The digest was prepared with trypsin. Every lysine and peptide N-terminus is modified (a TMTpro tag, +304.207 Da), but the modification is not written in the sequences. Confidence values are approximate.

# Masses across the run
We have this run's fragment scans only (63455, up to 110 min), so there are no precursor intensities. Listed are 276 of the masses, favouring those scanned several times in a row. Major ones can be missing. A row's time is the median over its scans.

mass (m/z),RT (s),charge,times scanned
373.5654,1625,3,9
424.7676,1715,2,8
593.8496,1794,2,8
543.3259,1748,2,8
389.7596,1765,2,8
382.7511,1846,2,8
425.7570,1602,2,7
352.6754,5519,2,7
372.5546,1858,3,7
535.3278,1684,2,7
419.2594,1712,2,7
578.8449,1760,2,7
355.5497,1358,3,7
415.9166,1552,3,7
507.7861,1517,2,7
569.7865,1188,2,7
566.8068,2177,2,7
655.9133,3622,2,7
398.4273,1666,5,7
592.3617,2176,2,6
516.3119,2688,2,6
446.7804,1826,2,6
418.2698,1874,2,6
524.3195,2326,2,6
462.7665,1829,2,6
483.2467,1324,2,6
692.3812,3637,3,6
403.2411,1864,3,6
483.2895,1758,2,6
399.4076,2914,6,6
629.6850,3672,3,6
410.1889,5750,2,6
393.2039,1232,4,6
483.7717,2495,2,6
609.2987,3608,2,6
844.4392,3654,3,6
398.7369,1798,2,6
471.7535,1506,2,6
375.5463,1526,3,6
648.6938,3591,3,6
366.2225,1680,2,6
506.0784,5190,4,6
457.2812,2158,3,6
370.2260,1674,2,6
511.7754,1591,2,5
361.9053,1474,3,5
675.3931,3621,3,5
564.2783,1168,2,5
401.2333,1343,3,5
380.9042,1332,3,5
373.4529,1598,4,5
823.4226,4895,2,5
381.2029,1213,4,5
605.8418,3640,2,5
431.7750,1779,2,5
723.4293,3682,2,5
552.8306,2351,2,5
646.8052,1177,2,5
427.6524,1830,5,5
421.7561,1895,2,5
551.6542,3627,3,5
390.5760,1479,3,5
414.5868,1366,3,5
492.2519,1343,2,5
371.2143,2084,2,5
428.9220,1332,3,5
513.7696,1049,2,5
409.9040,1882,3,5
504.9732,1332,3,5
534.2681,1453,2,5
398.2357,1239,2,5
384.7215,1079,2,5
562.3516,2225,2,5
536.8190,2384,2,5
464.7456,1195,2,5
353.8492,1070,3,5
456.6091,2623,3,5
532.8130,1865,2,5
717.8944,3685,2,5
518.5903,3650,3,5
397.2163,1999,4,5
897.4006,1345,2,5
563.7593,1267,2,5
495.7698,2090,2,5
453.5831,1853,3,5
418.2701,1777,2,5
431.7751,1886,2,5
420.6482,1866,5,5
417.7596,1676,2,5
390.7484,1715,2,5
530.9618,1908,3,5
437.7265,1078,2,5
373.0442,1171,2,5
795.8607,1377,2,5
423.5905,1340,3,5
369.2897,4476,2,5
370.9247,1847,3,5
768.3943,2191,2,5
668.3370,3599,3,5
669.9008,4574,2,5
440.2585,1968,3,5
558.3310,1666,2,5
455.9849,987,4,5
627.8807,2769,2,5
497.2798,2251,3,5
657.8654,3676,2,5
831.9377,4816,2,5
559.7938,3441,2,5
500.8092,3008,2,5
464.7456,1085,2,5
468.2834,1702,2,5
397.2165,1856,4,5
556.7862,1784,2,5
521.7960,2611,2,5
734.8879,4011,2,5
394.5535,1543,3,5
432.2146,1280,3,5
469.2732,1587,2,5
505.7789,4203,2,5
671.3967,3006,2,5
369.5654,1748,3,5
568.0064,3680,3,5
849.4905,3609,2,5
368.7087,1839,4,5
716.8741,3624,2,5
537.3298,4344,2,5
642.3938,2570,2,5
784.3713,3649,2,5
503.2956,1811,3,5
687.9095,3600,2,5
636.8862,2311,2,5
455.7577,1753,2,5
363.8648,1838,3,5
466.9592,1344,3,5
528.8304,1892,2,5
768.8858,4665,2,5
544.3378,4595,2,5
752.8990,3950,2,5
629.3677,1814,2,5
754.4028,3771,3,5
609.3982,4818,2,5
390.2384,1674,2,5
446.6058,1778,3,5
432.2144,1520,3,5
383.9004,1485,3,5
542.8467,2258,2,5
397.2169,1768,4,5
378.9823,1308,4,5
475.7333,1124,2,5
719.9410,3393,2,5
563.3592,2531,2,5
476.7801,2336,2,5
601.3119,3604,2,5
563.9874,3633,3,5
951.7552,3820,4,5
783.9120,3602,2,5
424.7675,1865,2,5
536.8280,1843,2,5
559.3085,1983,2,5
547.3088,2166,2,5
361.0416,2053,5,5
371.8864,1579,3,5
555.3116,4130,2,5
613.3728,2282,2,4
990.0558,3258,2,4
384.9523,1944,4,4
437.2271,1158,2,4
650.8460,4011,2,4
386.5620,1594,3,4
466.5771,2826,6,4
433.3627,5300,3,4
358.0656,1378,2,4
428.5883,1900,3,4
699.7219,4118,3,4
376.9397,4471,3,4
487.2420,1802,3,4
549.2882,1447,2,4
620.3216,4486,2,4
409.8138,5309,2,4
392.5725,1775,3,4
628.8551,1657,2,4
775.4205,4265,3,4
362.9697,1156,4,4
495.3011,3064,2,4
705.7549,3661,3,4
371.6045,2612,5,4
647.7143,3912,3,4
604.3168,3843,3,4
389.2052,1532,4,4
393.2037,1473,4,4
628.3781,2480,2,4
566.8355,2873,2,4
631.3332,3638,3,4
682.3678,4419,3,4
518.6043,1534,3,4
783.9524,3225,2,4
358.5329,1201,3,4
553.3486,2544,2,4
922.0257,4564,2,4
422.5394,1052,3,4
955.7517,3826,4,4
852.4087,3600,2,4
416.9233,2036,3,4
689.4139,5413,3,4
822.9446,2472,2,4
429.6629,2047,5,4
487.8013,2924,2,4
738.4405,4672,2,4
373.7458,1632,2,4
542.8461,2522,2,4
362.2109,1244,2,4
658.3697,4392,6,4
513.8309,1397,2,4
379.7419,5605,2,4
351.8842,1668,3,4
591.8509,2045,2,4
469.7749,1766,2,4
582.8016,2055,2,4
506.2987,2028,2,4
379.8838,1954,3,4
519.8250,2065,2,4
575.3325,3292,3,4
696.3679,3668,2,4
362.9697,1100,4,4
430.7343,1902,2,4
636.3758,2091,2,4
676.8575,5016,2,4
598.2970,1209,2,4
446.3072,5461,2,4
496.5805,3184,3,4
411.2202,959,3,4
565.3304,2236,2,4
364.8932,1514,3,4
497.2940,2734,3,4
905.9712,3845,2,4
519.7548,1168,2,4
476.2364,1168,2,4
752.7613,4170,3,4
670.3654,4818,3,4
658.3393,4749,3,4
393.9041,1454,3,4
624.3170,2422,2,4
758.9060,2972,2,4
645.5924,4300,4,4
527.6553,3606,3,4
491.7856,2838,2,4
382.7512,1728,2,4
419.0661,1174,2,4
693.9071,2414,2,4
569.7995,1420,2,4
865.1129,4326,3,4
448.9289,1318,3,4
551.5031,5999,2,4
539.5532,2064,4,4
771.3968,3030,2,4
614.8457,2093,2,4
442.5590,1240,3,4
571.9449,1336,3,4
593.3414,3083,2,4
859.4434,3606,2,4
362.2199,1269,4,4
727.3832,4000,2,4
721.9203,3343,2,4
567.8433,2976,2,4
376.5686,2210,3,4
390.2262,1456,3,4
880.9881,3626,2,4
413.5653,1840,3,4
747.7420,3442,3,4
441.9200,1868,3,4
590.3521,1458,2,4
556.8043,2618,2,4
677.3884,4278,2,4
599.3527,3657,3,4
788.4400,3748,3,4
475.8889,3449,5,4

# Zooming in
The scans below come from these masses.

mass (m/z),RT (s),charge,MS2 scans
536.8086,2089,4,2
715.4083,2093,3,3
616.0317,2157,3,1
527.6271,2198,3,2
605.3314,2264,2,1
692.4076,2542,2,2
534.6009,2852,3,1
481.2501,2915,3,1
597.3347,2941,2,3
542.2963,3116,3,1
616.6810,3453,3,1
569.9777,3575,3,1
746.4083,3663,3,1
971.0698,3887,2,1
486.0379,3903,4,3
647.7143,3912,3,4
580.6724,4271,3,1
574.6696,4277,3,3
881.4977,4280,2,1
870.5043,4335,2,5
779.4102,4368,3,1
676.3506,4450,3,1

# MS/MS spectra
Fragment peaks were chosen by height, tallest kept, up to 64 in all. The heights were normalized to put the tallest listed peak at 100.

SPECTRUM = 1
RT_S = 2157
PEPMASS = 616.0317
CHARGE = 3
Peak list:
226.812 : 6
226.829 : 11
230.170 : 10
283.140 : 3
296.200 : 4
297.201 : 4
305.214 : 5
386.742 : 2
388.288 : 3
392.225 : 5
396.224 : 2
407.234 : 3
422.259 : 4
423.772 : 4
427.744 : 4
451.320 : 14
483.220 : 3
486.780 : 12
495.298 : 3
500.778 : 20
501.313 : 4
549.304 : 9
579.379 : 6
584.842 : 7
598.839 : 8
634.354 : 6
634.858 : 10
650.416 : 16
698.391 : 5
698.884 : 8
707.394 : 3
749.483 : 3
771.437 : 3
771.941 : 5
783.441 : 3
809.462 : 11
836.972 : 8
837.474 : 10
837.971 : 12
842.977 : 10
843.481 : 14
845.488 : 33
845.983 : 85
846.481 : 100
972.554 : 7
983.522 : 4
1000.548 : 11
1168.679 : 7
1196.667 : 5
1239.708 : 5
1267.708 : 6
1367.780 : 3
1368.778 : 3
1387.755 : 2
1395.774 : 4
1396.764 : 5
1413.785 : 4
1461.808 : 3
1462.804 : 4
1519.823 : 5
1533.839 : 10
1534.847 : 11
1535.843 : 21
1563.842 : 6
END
Proposed sequence: GRPGQAEPVAQK
How sure: 90%
Annotated peaks: 451.320 -> y1, 579.379 -> y2, 650.416 -> y3, 749.483 -> y4, 423.772 -> y5++, 1000.548 -> b7, 500.778 -> b7++, 549.304 -> b8++, 1196.667 -> b9, 598.839 -> b9++, 1267.708 -> b10, 634.354 -> b10++, 1395.774 -> b11, 698.391 -> b11++, 501.313 -> b2-NH3, 783.441 -> b5-NH3, 392.225 -> b5-NH3++, 427.744 -> b6-NH3++, 983.522 -> b7-NH3, 972.554 -> a7, 1168.679 -> a9, 1239.708 -> a10, 1367.780 -> a11, 283.140 -> internal PGQ, 396.224 -> internal PVAQ, 483.220 -> internal PGQAE, 305.214 -> tag ion, 1368.778 -> a11 isotope

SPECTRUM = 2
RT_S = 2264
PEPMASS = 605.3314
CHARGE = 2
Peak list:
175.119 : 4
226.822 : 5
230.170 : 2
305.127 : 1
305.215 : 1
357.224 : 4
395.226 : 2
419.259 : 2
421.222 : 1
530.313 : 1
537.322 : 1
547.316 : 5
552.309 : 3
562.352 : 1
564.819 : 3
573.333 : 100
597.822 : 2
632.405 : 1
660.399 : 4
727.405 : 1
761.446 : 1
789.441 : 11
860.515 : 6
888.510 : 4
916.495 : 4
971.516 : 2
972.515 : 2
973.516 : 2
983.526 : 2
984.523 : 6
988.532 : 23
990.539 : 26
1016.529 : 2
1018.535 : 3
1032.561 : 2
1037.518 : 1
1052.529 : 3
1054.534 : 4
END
Proposed sequence: NQLEVM[Oxidation]R
How sure: 90%
Annotated peaks: 175.119 -> y1, 421.222 -> y3, 419.259 -> b1, 547.316 -> b2, 660.399 -> b3, 789.441 -> b4, 888.510 -> b5, 305.127 -> y2-NH3, 357.224 -> y3-CH4SO, 727.405 -> y6-CH4SO, 632.405 -> a3, 761.446 -> a4, 860.515 -> a5, 573.333 -> p-CH4SO++, 305.215 -> tag ion

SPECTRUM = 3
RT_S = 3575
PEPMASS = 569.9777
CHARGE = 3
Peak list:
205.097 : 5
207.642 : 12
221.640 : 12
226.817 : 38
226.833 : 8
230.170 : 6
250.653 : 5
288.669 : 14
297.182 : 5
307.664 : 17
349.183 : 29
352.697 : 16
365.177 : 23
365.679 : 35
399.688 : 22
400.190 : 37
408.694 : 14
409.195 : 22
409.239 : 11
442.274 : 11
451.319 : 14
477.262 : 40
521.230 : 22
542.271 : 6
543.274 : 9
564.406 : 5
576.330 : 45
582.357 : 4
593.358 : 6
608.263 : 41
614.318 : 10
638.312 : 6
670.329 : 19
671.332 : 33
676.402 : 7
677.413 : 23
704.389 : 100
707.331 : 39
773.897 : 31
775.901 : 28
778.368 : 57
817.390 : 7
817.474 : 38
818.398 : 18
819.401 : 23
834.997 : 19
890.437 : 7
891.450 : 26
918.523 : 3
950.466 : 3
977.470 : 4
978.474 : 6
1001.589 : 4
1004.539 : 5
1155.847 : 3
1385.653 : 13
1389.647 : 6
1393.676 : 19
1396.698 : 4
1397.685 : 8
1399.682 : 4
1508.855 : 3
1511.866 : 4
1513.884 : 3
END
Proposed sequence: GDVQLIAVSGDSSR
How sure: 99%
Annotated peaks: 349.183 -> y3, 521.230 -> y5, 608.263 -> y6, 707.331 -> y7, 778.368 -> y8, 891.450 -> y9, 1004.539 -> y10, 477.262 -> b2, 576.330 -> b3, 704.389 -> b4, 817.474 -> b5, 1001.589 -> b7

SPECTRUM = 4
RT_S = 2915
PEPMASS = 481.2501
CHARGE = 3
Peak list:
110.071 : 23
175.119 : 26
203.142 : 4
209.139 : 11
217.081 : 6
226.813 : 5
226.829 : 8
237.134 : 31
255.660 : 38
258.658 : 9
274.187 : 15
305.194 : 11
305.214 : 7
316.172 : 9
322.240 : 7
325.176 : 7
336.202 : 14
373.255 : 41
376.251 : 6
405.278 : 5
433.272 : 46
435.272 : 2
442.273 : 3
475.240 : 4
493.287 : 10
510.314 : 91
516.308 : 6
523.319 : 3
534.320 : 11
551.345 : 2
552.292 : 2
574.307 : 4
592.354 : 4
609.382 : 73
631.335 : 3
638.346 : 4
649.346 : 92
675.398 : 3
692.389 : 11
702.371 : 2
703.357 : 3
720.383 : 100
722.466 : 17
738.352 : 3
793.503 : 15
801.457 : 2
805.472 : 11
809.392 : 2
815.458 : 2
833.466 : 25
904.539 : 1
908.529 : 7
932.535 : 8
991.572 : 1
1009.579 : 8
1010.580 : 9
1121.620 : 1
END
Proposed sequence: AFDTEVYHR
How sure: 90%
Annotated peaks: 175.119 -> y1, 475.240 -> y3, 574.307 -> y4, 703.357 -> y5, 376.251 -> b1, 523.319 -> b2, 638.346 -> b3, 110.071 -> imm(H), 305.214 -> tag ion
Probable co-eluting peptide: QTDAIVHVVR, 3+, precursor 481.29. Ions: 274.187 -> y2, 373.255 -> y3, 510.314 -> y4, 534.320 -> b2, 609.382 -> y5, 649.346 -> b3, 720.383 -> b4, 722.466 -> y6, 793.503 -> y7, 833.466 -> b5, 908.529 -> y8, 932.535 -> b6, 1009.579 -> y9

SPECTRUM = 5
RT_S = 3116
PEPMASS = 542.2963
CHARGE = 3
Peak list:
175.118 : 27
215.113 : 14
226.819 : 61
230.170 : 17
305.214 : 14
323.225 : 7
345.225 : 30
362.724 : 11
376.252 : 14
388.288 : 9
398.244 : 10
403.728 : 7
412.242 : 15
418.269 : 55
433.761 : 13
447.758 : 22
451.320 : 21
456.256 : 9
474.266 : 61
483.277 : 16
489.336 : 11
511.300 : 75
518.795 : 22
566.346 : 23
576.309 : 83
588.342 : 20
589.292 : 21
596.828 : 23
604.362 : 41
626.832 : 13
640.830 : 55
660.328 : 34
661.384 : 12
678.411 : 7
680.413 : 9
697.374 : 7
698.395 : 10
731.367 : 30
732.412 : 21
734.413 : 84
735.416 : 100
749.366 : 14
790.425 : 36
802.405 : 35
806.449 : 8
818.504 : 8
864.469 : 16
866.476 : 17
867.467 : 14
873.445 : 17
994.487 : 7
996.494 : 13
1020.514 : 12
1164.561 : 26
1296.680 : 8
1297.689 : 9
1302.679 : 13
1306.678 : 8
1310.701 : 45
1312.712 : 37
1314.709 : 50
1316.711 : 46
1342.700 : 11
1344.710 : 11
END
Proposed sequence: RGSFAAAADELGR
How sure: 99%
Annotated peaks: 175.118 -> y1, 345.225 -> y3, 474.266 -> y4, 589.292 -> y5, 660.328 -> y6, 731.367 -> y7, 802.405 -> y8, 873.445 -> y9, 1020.514 -> y10, 1164.561 -> y12, 412.242 -> b5++, 447.758 -> b6++, 483.277 -> b7++, 518.795 -> b8++, 576.309 -> b9++, 640.830 -> b10++, 697.374 -> b11++, 215.113 -> y2-NH3, 456.256 -> y4-H2O, 588.342 -> b3-NH3, 735.416 -> b4-NH3, 806.449 -> b5-NH3, 403.728 -> b5-NH3++, 305.214 -> tag ion

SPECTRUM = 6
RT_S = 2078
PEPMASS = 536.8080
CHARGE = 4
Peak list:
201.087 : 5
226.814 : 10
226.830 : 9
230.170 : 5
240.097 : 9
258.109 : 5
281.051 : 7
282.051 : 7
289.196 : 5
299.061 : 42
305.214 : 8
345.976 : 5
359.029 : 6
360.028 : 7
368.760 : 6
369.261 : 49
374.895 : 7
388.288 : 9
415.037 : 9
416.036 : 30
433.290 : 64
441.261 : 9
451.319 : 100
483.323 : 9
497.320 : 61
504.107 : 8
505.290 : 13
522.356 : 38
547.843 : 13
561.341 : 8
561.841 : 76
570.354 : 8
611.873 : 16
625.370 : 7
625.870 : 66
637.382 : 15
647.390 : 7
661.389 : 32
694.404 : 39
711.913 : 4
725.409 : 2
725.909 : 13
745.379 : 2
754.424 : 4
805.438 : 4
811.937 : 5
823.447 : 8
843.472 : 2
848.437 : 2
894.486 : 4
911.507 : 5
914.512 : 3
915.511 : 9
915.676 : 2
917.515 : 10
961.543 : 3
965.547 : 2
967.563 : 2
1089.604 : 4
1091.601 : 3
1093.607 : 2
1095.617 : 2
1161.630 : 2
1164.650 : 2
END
Proposed sequence: KQQEQAEGN[Deamidated]AK
How sure: 99%
Annotated peaks: 451.319 -> y1, 522.356 -> y2, 637.382 -> y3, 694.404 -> y4, 823.447 -> y5, 894.486 -> y6, 369.261 -> b1++, 433.290 -> b2++, 497.320 -> b3++, 561.841 -> b4++, 625.870 -> b5++, 661.389 -> b6++, 725.909 -> b7++, 754.424 -> b8++, 811.937 -> b9++, 805.438 -> y5-H2O, 201.087 -> internal AE, 240.097 -> internal QE-H2O, 258.109 -> internal QE, 305.214 -> tag ion

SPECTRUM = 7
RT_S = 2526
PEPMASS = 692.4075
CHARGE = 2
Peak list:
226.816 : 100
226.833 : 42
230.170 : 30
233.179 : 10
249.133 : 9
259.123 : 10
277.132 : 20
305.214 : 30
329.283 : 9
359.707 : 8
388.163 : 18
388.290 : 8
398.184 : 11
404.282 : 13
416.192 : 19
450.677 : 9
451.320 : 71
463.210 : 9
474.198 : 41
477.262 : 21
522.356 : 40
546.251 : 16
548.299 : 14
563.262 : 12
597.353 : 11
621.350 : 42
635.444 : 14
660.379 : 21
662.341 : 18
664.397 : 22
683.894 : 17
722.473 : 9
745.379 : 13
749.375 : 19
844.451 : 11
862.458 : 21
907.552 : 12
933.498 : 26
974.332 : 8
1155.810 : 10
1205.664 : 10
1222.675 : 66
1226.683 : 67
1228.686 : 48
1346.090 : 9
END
Proposed sequence: GDANSIAK
How sure: 99%
Annotated peaks: 451.320 -> y1, 522.356 -> y2, 635.444 -> y3, 722.473 -> y4, 907.552 -> y6, 477.262 -> b2, 548.299 -> b3, 662.341 -> b4, 749.375 -> b5, 862.458 -> b6, 933.498 -> b7, 844.451 -> b6-H2O, 683.894 -> p-NH3++, 305.214 -> tag ion

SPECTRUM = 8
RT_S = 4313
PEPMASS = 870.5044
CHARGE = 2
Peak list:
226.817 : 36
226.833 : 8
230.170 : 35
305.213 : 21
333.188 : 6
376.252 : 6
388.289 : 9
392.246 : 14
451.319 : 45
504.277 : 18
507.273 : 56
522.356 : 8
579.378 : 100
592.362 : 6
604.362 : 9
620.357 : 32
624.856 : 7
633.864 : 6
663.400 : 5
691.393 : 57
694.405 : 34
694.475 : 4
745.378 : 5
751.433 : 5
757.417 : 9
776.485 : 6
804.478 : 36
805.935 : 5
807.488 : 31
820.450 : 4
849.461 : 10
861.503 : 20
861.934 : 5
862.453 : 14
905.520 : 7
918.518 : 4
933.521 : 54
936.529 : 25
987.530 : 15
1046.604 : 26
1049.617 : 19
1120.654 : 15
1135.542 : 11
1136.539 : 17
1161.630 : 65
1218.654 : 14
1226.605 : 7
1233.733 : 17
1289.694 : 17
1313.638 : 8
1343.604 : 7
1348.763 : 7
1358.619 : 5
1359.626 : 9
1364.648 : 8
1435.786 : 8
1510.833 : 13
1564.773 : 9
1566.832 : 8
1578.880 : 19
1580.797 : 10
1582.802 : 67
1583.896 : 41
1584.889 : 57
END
Proposed sequence: SDLALELDGAK
How sure: 99%
Annotated peaks: 451.319 -> y1, 522.356 -> y2, 579.378 -> y3, 694.405 -> y4, 807.488 -> y5, 936.529 -> y6, 1049.617 -> y7, 1120.654 -> y8, 1233.733 -> y9, 1348.763 -> y10, 392.246 -> b1, 507.273 -> b2, 620.357 -> b3, 691.393 -> b4, 804.478 -> b5, 933.521 -> b6, 1046.604 -> b7, 1161.630 -> b8, 1218.654 -> b9, 1289.694 -> b10, 918.518 -> y6-H2O, 592.362 -> a3, 663.400 -> a4, 776.485 -> a5, 905.520 -> a6, 861.503 -> p-H2O++, 305.213 -> tag ion

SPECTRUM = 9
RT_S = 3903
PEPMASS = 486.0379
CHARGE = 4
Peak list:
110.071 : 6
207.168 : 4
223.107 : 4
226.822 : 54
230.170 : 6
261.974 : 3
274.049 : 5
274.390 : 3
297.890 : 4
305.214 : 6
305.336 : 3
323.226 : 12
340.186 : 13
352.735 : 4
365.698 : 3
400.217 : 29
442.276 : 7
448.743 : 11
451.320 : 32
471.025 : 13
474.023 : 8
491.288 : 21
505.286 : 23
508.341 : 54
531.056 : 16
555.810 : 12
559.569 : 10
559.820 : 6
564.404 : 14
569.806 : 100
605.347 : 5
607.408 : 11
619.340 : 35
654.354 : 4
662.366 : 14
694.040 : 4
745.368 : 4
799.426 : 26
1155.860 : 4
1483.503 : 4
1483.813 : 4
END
Proposed sequence: DLEHPIEVPVGK
How sure: 99%
Annotated peaks: 451.320 -> y1, 508.341 -> y2, 607.408 -> y3, 352.735 -> y4++, 662.366 -> b3, 799.426 -> b4, 400.217 -> b4++, 448.743 -> b5++, 505.286 -> b6++, 569.806 -> b7++, 619.340 -> b8++, 340.186 -> internal PIE, 110.071 -> imm(H), 305.214 -> tag ion

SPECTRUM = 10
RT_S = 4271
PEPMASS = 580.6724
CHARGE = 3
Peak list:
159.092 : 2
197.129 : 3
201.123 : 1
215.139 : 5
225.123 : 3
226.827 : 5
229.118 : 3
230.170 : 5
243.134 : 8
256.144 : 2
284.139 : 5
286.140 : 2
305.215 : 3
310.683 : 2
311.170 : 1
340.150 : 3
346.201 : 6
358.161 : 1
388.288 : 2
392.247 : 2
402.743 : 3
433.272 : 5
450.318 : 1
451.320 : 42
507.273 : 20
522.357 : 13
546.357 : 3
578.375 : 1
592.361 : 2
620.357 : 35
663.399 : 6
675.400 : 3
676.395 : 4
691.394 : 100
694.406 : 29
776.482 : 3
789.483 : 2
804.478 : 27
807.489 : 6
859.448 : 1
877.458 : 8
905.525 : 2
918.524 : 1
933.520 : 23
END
Same neutral mass as scan 8, at another charge. The peaks in common include scan 8's b3, b4, b5, b6, y1, y2, y4 and y5.
Proposed sequence: SDLALELDGAK
How sure: 99%
Annotated peaks: 451.320 -> y1, 522.357 -> y2, 694.406 -> y4, 807.489 -> y5, 392.247 -> b1, 507.273 -> b2, 620.357 -> b3, 691.394 -> b4, 804.478 -> b5, 933.520 -> b6, 676.395 -> y4-H2O, 789.483 -> y5-H2O, 918.524 -> y6-H2O, 592.361 -> a3, 663.399 -> a4, 776.482 -> a5, 905.525 -> a6, 201.123 -> internal DL-CO, 215.139 -> internal LE-CO, 225.123 -> internal LE-H2O, 229.118 -> internal DL, 243.134 -> internal LE, 286.140 -> internal LDG, 340.150 -> internal ELD-H2O, 358.161 -> internal ELD, 305.215 -> tag ion

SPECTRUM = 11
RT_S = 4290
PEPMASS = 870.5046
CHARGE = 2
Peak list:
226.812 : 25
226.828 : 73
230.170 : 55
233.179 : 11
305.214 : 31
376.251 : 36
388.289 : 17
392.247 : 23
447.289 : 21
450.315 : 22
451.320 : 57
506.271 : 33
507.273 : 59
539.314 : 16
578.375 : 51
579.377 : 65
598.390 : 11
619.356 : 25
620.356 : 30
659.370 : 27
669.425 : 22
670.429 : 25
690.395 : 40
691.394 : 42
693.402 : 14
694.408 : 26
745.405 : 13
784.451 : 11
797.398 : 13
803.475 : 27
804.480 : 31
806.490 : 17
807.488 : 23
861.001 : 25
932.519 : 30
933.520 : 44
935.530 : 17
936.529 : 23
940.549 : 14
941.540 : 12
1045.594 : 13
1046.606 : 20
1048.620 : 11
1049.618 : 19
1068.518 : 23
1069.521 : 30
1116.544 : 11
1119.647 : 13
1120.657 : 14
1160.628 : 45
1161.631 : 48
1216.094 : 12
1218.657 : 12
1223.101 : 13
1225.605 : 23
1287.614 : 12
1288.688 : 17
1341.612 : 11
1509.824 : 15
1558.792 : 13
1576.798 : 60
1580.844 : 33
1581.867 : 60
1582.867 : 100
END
Same precursor as scan 8 and at about the same time. Shared peaks include that scan's b9, y1, y3, y4, y5, y6, y7 and y8.
Proposed sequence: SDLALELDGAK
How sure: 99%
Annotated peaks: 451.320 -> y1, 579.377 -> y3, 694.408 -> y4, 807.488 -> y5, 936.529 -> y6, 1049.618 -> y7, 1120.657 -> y8, 392.247 -> b1, 507.273 -> b2, 620.356 -> b3, 691.394 -> b4, 804.480 -> b5, 933.520 -> b6, 1046.606 -> b7, 1161.631 -> b8, 1218.657 -> b9, 305.214 -> tag ion

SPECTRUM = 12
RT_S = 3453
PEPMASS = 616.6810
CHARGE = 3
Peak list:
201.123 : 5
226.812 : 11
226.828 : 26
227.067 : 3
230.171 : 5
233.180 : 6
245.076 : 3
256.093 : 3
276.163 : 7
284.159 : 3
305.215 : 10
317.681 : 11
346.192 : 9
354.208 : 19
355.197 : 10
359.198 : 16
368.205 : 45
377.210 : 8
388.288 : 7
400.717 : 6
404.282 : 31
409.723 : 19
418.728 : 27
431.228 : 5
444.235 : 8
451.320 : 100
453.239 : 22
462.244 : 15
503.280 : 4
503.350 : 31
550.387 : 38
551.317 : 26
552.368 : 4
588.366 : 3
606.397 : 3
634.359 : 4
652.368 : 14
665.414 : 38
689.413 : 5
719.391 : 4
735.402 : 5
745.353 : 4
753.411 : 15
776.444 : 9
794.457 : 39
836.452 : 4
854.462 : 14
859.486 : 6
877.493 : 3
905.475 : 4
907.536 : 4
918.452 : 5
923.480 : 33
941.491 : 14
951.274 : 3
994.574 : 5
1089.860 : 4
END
Proposed sequence: VM[Oxidation]TTTSIEDVK
How sure: 99%
Annotated peaks: 451.320 -> y1, 550.387 -> y2, 665.414 -> y3, 794.457 -> y4, 907.536 -> y5, 994.574 -> y6, 404.282 -> b1, 551.317 -> b2, 652.368 -> b3, 753.411 -> b4, 854.462 -> b5, 941.491 -> b6, 776.444 -> y4-H2O, 588.366 -> b3-CH4SO, 634.359 -> b3-H2O, 689.413 -> b4-CH4SO, 735.402 -> b4-H2O, 836.452 -> b5-H2O, 877.493 -> b6-CH4SO, 923.480 -> b6-H2O, 201.123 -> internal SI, 227.067 -> internal ED-H2O, 245.076 -> internal ED, 305.215 -> tag ion

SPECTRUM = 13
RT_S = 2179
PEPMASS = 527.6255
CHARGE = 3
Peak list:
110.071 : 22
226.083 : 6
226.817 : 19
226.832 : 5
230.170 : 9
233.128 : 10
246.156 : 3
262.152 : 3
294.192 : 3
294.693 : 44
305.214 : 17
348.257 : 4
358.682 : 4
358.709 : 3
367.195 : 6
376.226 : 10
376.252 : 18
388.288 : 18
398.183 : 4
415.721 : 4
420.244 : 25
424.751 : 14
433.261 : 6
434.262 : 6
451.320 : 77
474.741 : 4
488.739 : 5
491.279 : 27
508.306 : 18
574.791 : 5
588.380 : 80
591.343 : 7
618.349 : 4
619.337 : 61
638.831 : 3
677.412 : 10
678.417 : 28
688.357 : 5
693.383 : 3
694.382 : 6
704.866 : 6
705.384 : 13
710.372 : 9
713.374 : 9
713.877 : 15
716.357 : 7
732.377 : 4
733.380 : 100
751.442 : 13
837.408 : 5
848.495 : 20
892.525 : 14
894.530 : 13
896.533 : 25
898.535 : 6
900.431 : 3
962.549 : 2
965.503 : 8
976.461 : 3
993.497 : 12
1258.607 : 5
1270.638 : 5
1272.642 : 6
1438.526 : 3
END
Proposed sequence: NAENPYHK
How sure: 95%
Annotated peaks: 451.320 -> y1, 588.380 -> y2, 294.693 -> y2++, 751.442 -> y3, 376.226 -> y3++, 848.495 -> y4, 424.751 -> y4++, 619.337 -> b3, 733.380 -> b4, 993.497 -> b6, 716.357 -> b4-NH3, 591.343 -> a3, 705.384 -> a4, 965.503 -> a6, 398.183 -> internal PYH, 110.071 -> imm(H), 305.214 -> tag ion

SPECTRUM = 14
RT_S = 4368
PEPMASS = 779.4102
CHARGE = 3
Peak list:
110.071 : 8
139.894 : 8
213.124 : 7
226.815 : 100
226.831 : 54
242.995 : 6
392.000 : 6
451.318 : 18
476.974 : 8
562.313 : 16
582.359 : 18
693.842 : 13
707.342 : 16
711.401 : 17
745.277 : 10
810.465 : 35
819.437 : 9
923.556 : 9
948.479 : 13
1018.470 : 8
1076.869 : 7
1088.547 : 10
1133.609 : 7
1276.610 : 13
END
Proposed sequence: AADAWEVDNHLVEMK
How sure: 99%
Annotated peaks: 451.318 -> y1, 582.359 -> y2, 711.401 -> y3, 810.465 -> y4, 923.556 -> y5, 562.313 -> b3, 819.437 -> b5, 948.479 -> b6, 1276.610 -> b9, 707.342 -> b10++, 110.071 -> imm(H)

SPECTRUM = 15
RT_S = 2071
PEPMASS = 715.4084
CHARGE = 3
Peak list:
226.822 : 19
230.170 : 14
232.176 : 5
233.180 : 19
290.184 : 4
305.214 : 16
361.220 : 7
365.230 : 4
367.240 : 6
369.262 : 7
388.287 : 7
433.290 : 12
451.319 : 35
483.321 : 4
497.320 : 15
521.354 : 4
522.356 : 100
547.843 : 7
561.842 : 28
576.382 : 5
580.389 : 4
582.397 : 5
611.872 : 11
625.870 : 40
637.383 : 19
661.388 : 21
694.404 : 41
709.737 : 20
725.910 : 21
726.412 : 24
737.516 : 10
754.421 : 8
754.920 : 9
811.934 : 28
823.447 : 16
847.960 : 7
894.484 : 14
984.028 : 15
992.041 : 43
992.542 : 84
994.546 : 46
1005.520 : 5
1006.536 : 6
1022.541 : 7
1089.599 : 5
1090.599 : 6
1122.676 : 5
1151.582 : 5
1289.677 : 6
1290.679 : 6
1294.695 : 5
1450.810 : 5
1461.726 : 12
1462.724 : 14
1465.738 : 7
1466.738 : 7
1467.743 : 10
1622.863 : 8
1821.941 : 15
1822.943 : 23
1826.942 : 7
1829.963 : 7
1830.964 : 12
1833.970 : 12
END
The same neutral mass as scan 6, in a different charge state and at about the same time. Shared peaks include that scan's b8++, b9++, y1, y2, y3, y4, y5 and y6.
Proposed sequence: KQQEQAEGN[Deamidated]AK
How sure: 99%
Annotated peaks: 451.319 -> y1, 522.356 -> y2, 637.383 -> y3, 694.404 -> y4, 823.447 -> y5, 894.484 -> y6, 1022.541 -> y7, 1151.582 -> y8, 737.516 -> b1, 369.262 -> b1++, 433.290 -> b2++, 497.320 -> b3++, 1122.676 -> b4, 561.842 -> b4++, 625.870 -> b5++, 661.388 -> b6++, 1450.810 -> b7, 725.910 -> b7++, 754.421 -> b8++, 1622.863 -> b9, 811.934 -> b9++, 1005.520 -> y7-NH3, 709.737 -> p-NH3+++, 305.214 -> tag ion, 726.412 -> b7++ isotope, 754.920 -> b8++ isotope

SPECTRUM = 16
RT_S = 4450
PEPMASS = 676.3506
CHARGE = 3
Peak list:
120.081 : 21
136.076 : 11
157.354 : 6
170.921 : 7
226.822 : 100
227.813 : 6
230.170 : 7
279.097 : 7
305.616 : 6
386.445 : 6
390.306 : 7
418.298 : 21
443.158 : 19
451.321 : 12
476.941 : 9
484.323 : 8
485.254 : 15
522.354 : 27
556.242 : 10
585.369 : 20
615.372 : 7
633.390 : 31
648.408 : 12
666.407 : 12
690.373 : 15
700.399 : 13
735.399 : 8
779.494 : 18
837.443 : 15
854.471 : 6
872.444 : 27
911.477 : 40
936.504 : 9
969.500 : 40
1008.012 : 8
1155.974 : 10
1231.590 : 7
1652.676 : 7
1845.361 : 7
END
Proposed sequence: LSQYDFPGDDTPIVR
How sure: 99%
Annotated peaks: 484.323 -> y4, 585.369 -> y5, 700.399 -> y6, 872.444 -> y8, 969.500 -> y9, 485.254 -> y9++, 1231.590 -> y11, 418.298 -> b1, 633.390 -> b3, 911.477 -> b5, 615.372 -> b3-H2O, 390.306 -> a1, 279.097 -> internal YD, 120.081 -> imm(F), 136.076 -> imm(Y)

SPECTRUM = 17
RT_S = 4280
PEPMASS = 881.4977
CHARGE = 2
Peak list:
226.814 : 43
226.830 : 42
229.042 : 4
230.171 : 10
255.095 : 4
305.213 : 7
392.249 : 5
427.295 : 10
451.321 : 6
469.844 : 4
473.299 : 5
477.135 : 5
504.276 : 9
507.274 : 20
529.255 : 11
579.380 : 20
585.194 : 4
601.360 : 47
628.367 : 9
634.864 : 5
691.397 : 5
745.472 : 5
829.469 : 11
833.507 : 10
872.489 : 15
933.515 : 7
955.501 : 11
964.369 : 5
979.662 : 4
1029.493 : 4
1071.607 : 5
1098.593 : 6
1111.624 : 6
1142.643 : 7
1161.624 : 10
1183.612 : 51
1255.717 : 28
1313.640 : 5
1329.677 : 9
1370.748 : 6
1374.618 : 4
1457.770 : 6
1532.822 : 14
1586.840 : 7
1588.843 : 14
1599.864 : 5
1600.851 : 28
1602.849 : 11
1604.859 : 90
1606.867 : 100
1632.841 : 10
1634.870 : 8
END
Relative to scan 10, this peptide measures about 21.99 Da heavier. Recurring here: that scan's b1, b2, b4, b6 and y1. Moved by the same mass: that scan's y5 to 829.469.
Proposed sequence: SDLALELDGAK + a sodium ion in place of a proton (+21.982 Da) (site open)
How sure: 90%
Annotated peaks: 451.321 -> y1, 579.380 -> y3, 829.469 -> y5, 1071.607 -> y7, 1142.643 -> y8, 1255.717 -> y9, 628.367 -> y9++, 1370.748 -> y10, 392.249 -> b1, 507.274 -> b2, 691.397 -> b4, 933.515 -> b6, 1183.612 -> b8, 872.489 -> p-H2O++, 305.213 -> tag ion

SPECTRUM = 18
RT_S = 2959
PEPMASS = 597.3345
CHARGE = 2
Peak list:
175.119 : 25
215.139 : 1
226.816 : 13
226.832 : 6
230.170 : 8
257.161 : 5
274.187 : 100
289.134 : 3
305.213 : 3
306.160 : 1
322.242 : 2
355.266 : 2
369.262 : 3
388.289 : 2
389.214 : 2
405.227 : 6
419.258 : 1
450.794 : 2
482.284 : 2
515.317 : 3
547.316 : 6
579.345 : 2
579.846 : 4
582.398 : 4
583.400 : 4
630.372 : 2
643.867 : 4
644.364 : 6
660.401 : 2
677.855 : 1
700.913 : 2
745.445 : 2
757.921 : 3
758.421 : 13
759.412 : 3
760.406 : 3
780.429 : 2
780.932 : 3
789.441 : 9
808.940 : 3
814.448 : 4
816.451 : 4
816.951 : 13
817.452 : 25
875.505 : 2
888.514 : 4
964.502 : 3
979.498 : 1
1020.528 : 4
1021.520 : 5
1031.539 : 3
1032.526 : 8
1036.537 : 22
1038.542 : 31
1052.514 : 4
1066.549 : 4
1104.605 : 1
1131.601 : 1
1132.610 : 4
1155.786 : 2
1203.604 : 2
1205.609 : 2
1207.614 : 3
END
Against scan 2, the neutral mass is about 15.99 Da lighter. Shared peaks include scan 2's b1, b2, b3, b4, b5 and y1. Shifted by that mass: scan 2's y3 to 405.227.
Proposed sequence: NQLEVMR
How sure: 90%
Annotated peaks: 175.119 -> y1, 306.160 -> y2, 405.227 -> y3, 419.258 -> b1, 547.316 -> b2, 660.401 -> b3, 789.441 -> b4, 888.514 -> b5, 289.134 -> y2-NH3, 305.213 -> tag ion

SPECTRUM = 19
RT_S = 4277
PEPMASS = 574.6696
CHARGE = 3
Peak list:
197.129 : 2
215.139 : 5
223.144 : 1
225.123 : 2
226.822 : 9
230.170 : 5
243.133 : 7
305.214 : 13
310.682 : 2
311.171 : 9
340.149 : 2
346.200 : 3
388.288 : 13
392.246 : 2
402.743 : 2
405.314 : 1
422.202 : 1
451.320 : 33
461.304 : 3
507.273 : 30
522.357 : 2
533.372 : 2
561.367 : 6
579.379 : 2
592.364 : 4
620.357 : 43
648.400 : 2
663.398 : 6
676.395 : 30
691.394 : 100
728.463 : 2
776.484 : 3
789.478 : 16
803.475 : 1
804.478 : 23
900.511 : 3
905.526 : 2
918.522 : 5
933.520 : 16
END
Against scan 8, the neutral mass is about 18.01 Da lighter. Shared peaks include scan 8's b2, b3, b4, b5, b6, y1, y2 and y3. Moved by the same mass: that scan's y4 to 676.395, y5 to 789.478, y6 to 918.522.
Proposed sequence: SDLALELD[Dehydrated]GAK
How sure: 90%
Annotated peaks: 451.320 -> y1, 522.357 -> y2, 579.379 -> y3, 676.395 -> y4, 789.478 -> y5, 918.522 -> y6, 392.246 -> b1, 507.273 -> b2, 620.357 -> b3, 691.394 -> b4, 804.478 -> b5, 933.520 -> b6, 561.367 -> y3-H2O, 900.511 -> y6-H2O, 592.364 -> a3, 663.398 -> a4, 776.484 -> a5, 905.526 -> a6, 215.139 -> internal LE-CO, 225.123 -> internal LE-H2O, 243.133 -> internal LE, 340.149 -> internal ELD[Dehydrated], 305.214 -> tag ion

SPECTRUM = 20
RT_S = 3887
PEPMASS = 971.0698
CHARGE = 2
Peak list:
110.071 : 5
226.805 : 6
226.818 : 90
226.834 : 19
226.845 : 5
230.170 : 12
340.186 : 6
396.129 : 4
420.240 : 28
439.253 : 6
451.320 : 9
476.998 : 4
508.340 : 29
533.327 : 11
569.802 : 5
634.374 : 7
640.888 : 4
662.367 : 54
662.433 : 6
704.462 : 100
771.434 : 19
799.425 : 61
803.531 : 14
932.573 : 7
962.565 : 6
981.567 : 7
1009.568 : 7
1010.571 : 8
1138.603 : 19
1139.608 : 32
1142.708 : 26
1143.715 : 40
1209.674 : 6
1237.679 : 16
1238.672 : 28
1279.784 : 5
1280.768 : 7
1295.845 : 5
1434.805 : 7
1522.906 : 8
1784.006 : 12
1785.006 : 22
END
Same neutral mass as scan 9, at another charge and at about the same time. Shared peaks include scan 9's b3, b4, b7++, y1 and y2.
Proposed sequence: DLEHPIEVPVGK
How sure: 99%
Annotated peaks: 451.320 -> y1, 508.340 -> y2, 704.462 -> y4, 803.531 -> y5, 932.573 -> y6, 1142.708 -> y8, 420.240 -> b1, 533.327 -> b2, 662.367 -> b3, 799.425 -> b4, 1009.568 -> b6, 1138.603 -> b7, 569.802 -> b7++, 1237.679 -> b8, 634.374 -> a3, 771.434 -> a4, 981.567 -> a6, 1209.674 -> a8, 962.565 -> p-NH3++, 340.186 -> internal PIE, 439.253 -> internal PIEV, 110.071 -> imm(H), 1010.571 -> b6 isotope

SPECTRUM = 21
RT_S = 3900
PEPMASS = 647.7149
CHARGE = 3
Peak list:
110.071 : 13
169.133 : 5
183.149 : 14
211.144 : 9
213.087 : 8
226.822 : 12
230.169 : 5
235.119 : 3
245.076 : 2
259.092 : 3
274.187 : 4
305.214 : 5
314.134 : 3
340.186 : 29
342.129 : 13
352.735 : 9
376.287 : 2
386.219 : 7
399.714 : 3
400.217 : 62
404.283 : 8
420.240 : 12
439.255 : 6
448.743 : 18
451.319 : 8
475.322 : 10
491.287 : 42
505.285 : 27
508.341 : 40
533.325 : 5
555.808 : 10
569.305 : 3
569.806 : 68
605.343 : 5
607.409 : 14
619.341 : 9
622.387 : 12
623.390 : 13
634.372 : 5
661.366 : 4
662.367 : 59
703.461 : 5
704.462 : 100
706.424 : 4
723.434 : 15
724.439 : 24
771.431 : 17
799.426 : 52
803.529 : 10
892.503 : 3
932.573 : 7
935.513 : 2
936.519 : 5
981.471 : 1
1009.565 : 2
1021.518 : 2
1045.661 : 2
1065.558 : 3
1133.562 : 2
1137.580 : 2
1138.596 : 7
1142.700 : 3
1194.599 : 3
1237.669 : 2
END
Same neutral mass as scan 9, in a different charge state and at about the same time. The peaks in common include scan 9's b5++, b6++, b7++, b8++, y1, y2, y3 and y4++.
Proposed sequence: DLEHPIEVPVGK
How sure: 99%
Annotated peaks: 451.319 -> y1, 508.341 -> y2, 607.409 -> y3, 704.462 -> y4, 352.735 -> y4++, 803.529 -> y5, 932.573 -> y6, 1045.661 -> y7, 1142.700 -> y8, 420.240 -> b1, 533.325 -> b2, 662.367 -> b3, 799.426 -> b4, 400.217 -> b4++, 448.743 -> b5++, 1009.565 -> b6, 505.285 -> b6++, 1138.596 -> b7, 569.806 -> b7++, 1237.669 -> b8, 619.341 -> b8++, 634.372 -> a3, 771.431 -> a4, 183.149 -> internal PI-CO, 211.144 -> internal PI, 235.119 -> internal HP, 340.186 -> internal PIE, 439.255 -> internal PIEV, 110.071 -> imm(H), 305.214 -> tag ion

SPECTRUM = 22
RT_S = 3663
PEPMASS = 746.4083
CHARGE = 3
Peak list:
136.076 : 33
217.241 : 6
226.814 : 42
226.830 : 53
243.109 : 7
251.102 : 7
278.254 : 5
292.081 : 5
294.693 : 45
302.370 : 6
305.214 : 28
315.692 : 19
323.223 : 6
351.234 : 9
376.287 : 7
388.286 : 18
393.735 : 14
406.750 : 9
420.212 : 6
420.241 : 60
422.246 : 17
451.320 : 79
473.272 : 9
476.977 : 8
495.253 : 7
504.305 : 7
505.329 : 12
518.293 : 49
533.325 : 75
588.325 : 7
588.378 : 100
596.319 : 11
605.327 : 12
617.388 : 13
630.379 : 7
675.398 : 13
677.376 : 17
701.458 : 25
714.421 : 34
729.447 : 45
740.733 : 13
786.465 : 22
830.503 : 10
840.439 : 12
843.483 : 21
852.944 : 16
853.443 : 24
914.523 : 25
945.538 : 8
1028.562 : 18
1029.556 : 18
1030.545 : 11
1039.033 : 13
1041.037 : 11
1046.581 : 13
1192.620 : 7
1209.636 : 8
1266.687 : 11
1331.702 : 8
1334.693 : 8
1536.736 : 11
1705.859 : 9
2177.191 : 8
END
Proposed sequence: DIPVGGANYTN[Deamidated]EIHK
How sure: 99%
Annotated peaks: 451.320 -> y1, 588.378 -> y2, 294.693 -> y2++, 701.458 -> y3, 351.234 -> y3++, 830.503 -> y4, 945.538 -> y5, 473.272 -> y5++, 1046.581 -> y6, 1209.636 -> y7, 605.327 -> y7++, 852.944 -> y13++, 420.241 -> b1, 533.325 -> b2, 630.379 -> b3, 729.447 -> b4, 786.465 -> b5, 843.483 -> b6, 914.523 -> b7, 1028.562 -> b8, 1536.736 -> b12, 406.750 -> y4-H2O++, 1029.556 -> y6-NH3, 1192.620 -> y7-NH3, 596.319 -> y7-H2O++, 505.329 -> a2, 740.733 -> p-NH3+++, 243.109 -> internal GAN, 136.076 -> imm(Y), 305.214 -> tag ion, 853.443 -> y13++ isotope

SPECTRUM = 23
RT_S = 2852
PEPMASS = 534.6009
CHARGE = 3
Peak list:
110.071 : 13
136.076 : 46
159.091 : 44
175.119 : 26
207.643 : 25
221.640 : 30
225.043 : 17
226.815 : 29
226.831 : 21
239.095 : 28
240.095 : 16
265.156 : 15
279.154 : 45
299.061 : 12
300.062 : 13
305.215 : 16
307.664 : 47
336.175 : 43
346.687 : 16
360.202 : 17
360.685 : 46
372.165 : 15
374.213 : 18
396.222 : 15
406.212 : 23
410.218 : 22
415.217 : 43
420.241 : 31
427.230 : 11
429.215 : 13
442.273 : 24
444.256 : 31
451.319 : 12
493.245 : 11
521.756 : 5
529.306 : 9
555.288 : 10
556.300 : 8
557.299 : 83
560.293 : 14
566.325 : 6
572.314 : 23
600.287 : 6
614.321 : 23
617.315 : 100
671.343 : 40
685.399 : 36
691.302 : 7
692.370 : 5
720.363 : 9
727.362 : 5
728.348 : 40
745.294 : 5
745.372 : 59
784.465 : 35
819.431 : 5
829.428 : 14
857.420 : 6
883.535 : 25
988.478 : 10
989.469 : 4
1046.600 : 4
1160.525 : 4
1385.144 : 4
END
Proposed sequence: HGDGWQGWQAR
How sure: 98%
Annotated peaks: 175.119 -> y1, 374.213 -> y3, 560.293 -> y4, 617.315 -> y5, 745.372 -> y6, 988.478 -> y8, 1160.525 -> y10, 442.273 -> b1, 221.640 -> b1++, 614.321 -> b3, 307.664 -> b3++, 671.343 -> b4, 336.175 -> b4++, 857.420 -> b5, 429.215 -> b5++, 493.245 -> b6++, 521.756 -> b7++, 600.287 -> y5-NH3, 728.348 -> y6-NH3, 829.428 -> a5, 372.165 -> internal GWQ, 110.071 -> imm(H), 159.091 -> imm(W), 305.215 -> tag ion
Probable co-eluting peptide: DHYVVIQPTAR, 3+, precursor 534.97. Ions: 444.256 -> y4, 557.299 -> b2, 572.314 -> y5, 685.399 -> y6, 720.363 -> b3, 784.465 -> y7, 819.431 -> b4, 883.535 -> y8, 1046.600 -> y9

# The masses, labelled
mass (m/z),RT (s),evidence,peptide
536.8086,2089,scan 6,KQQEQAEGN[Deamidated]AK
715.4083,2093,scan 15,KQQEQAEGN[Deamidated]AK
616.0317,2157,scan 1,GRPGQAEPVAQK
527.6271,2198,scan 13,NAENPYHK
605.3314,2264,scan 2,NQLEVM[Oxidation]R
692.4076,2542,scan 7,GDANSIAK
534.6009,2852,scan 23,HGDGWQGWQAR
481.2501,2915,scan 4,AFDTEVYHR
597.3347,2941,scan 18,NQLEVMR
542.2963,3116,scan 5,RGSFAAAADELGR
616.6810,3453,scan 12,VM[Oxidation]TTTSIEDVK
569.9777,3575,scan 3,GDVQLIAVSGDSSR
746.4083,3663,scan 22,DIPVGGANYTN[Deamidated]EIHK
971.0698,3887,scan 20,DLEHPIEVPVGK
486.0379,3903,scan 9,DLEHPIEVPVGK
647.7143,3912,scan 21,DLEHPIEVPVGK
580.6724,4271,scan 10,SDLALELDGAK
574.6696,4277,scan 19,SDLALELD[Dehydrated]GAK
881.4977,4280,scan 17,SDLALELDGAK with a sodium ion in place of a proton (+21.982 Da) (unlocalised)
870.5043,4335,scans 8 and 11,SDLALELDGAK
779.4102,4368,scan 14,AADAWEVDNHLVEMK
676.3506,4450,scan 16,LSQYDFPGDDTPIVR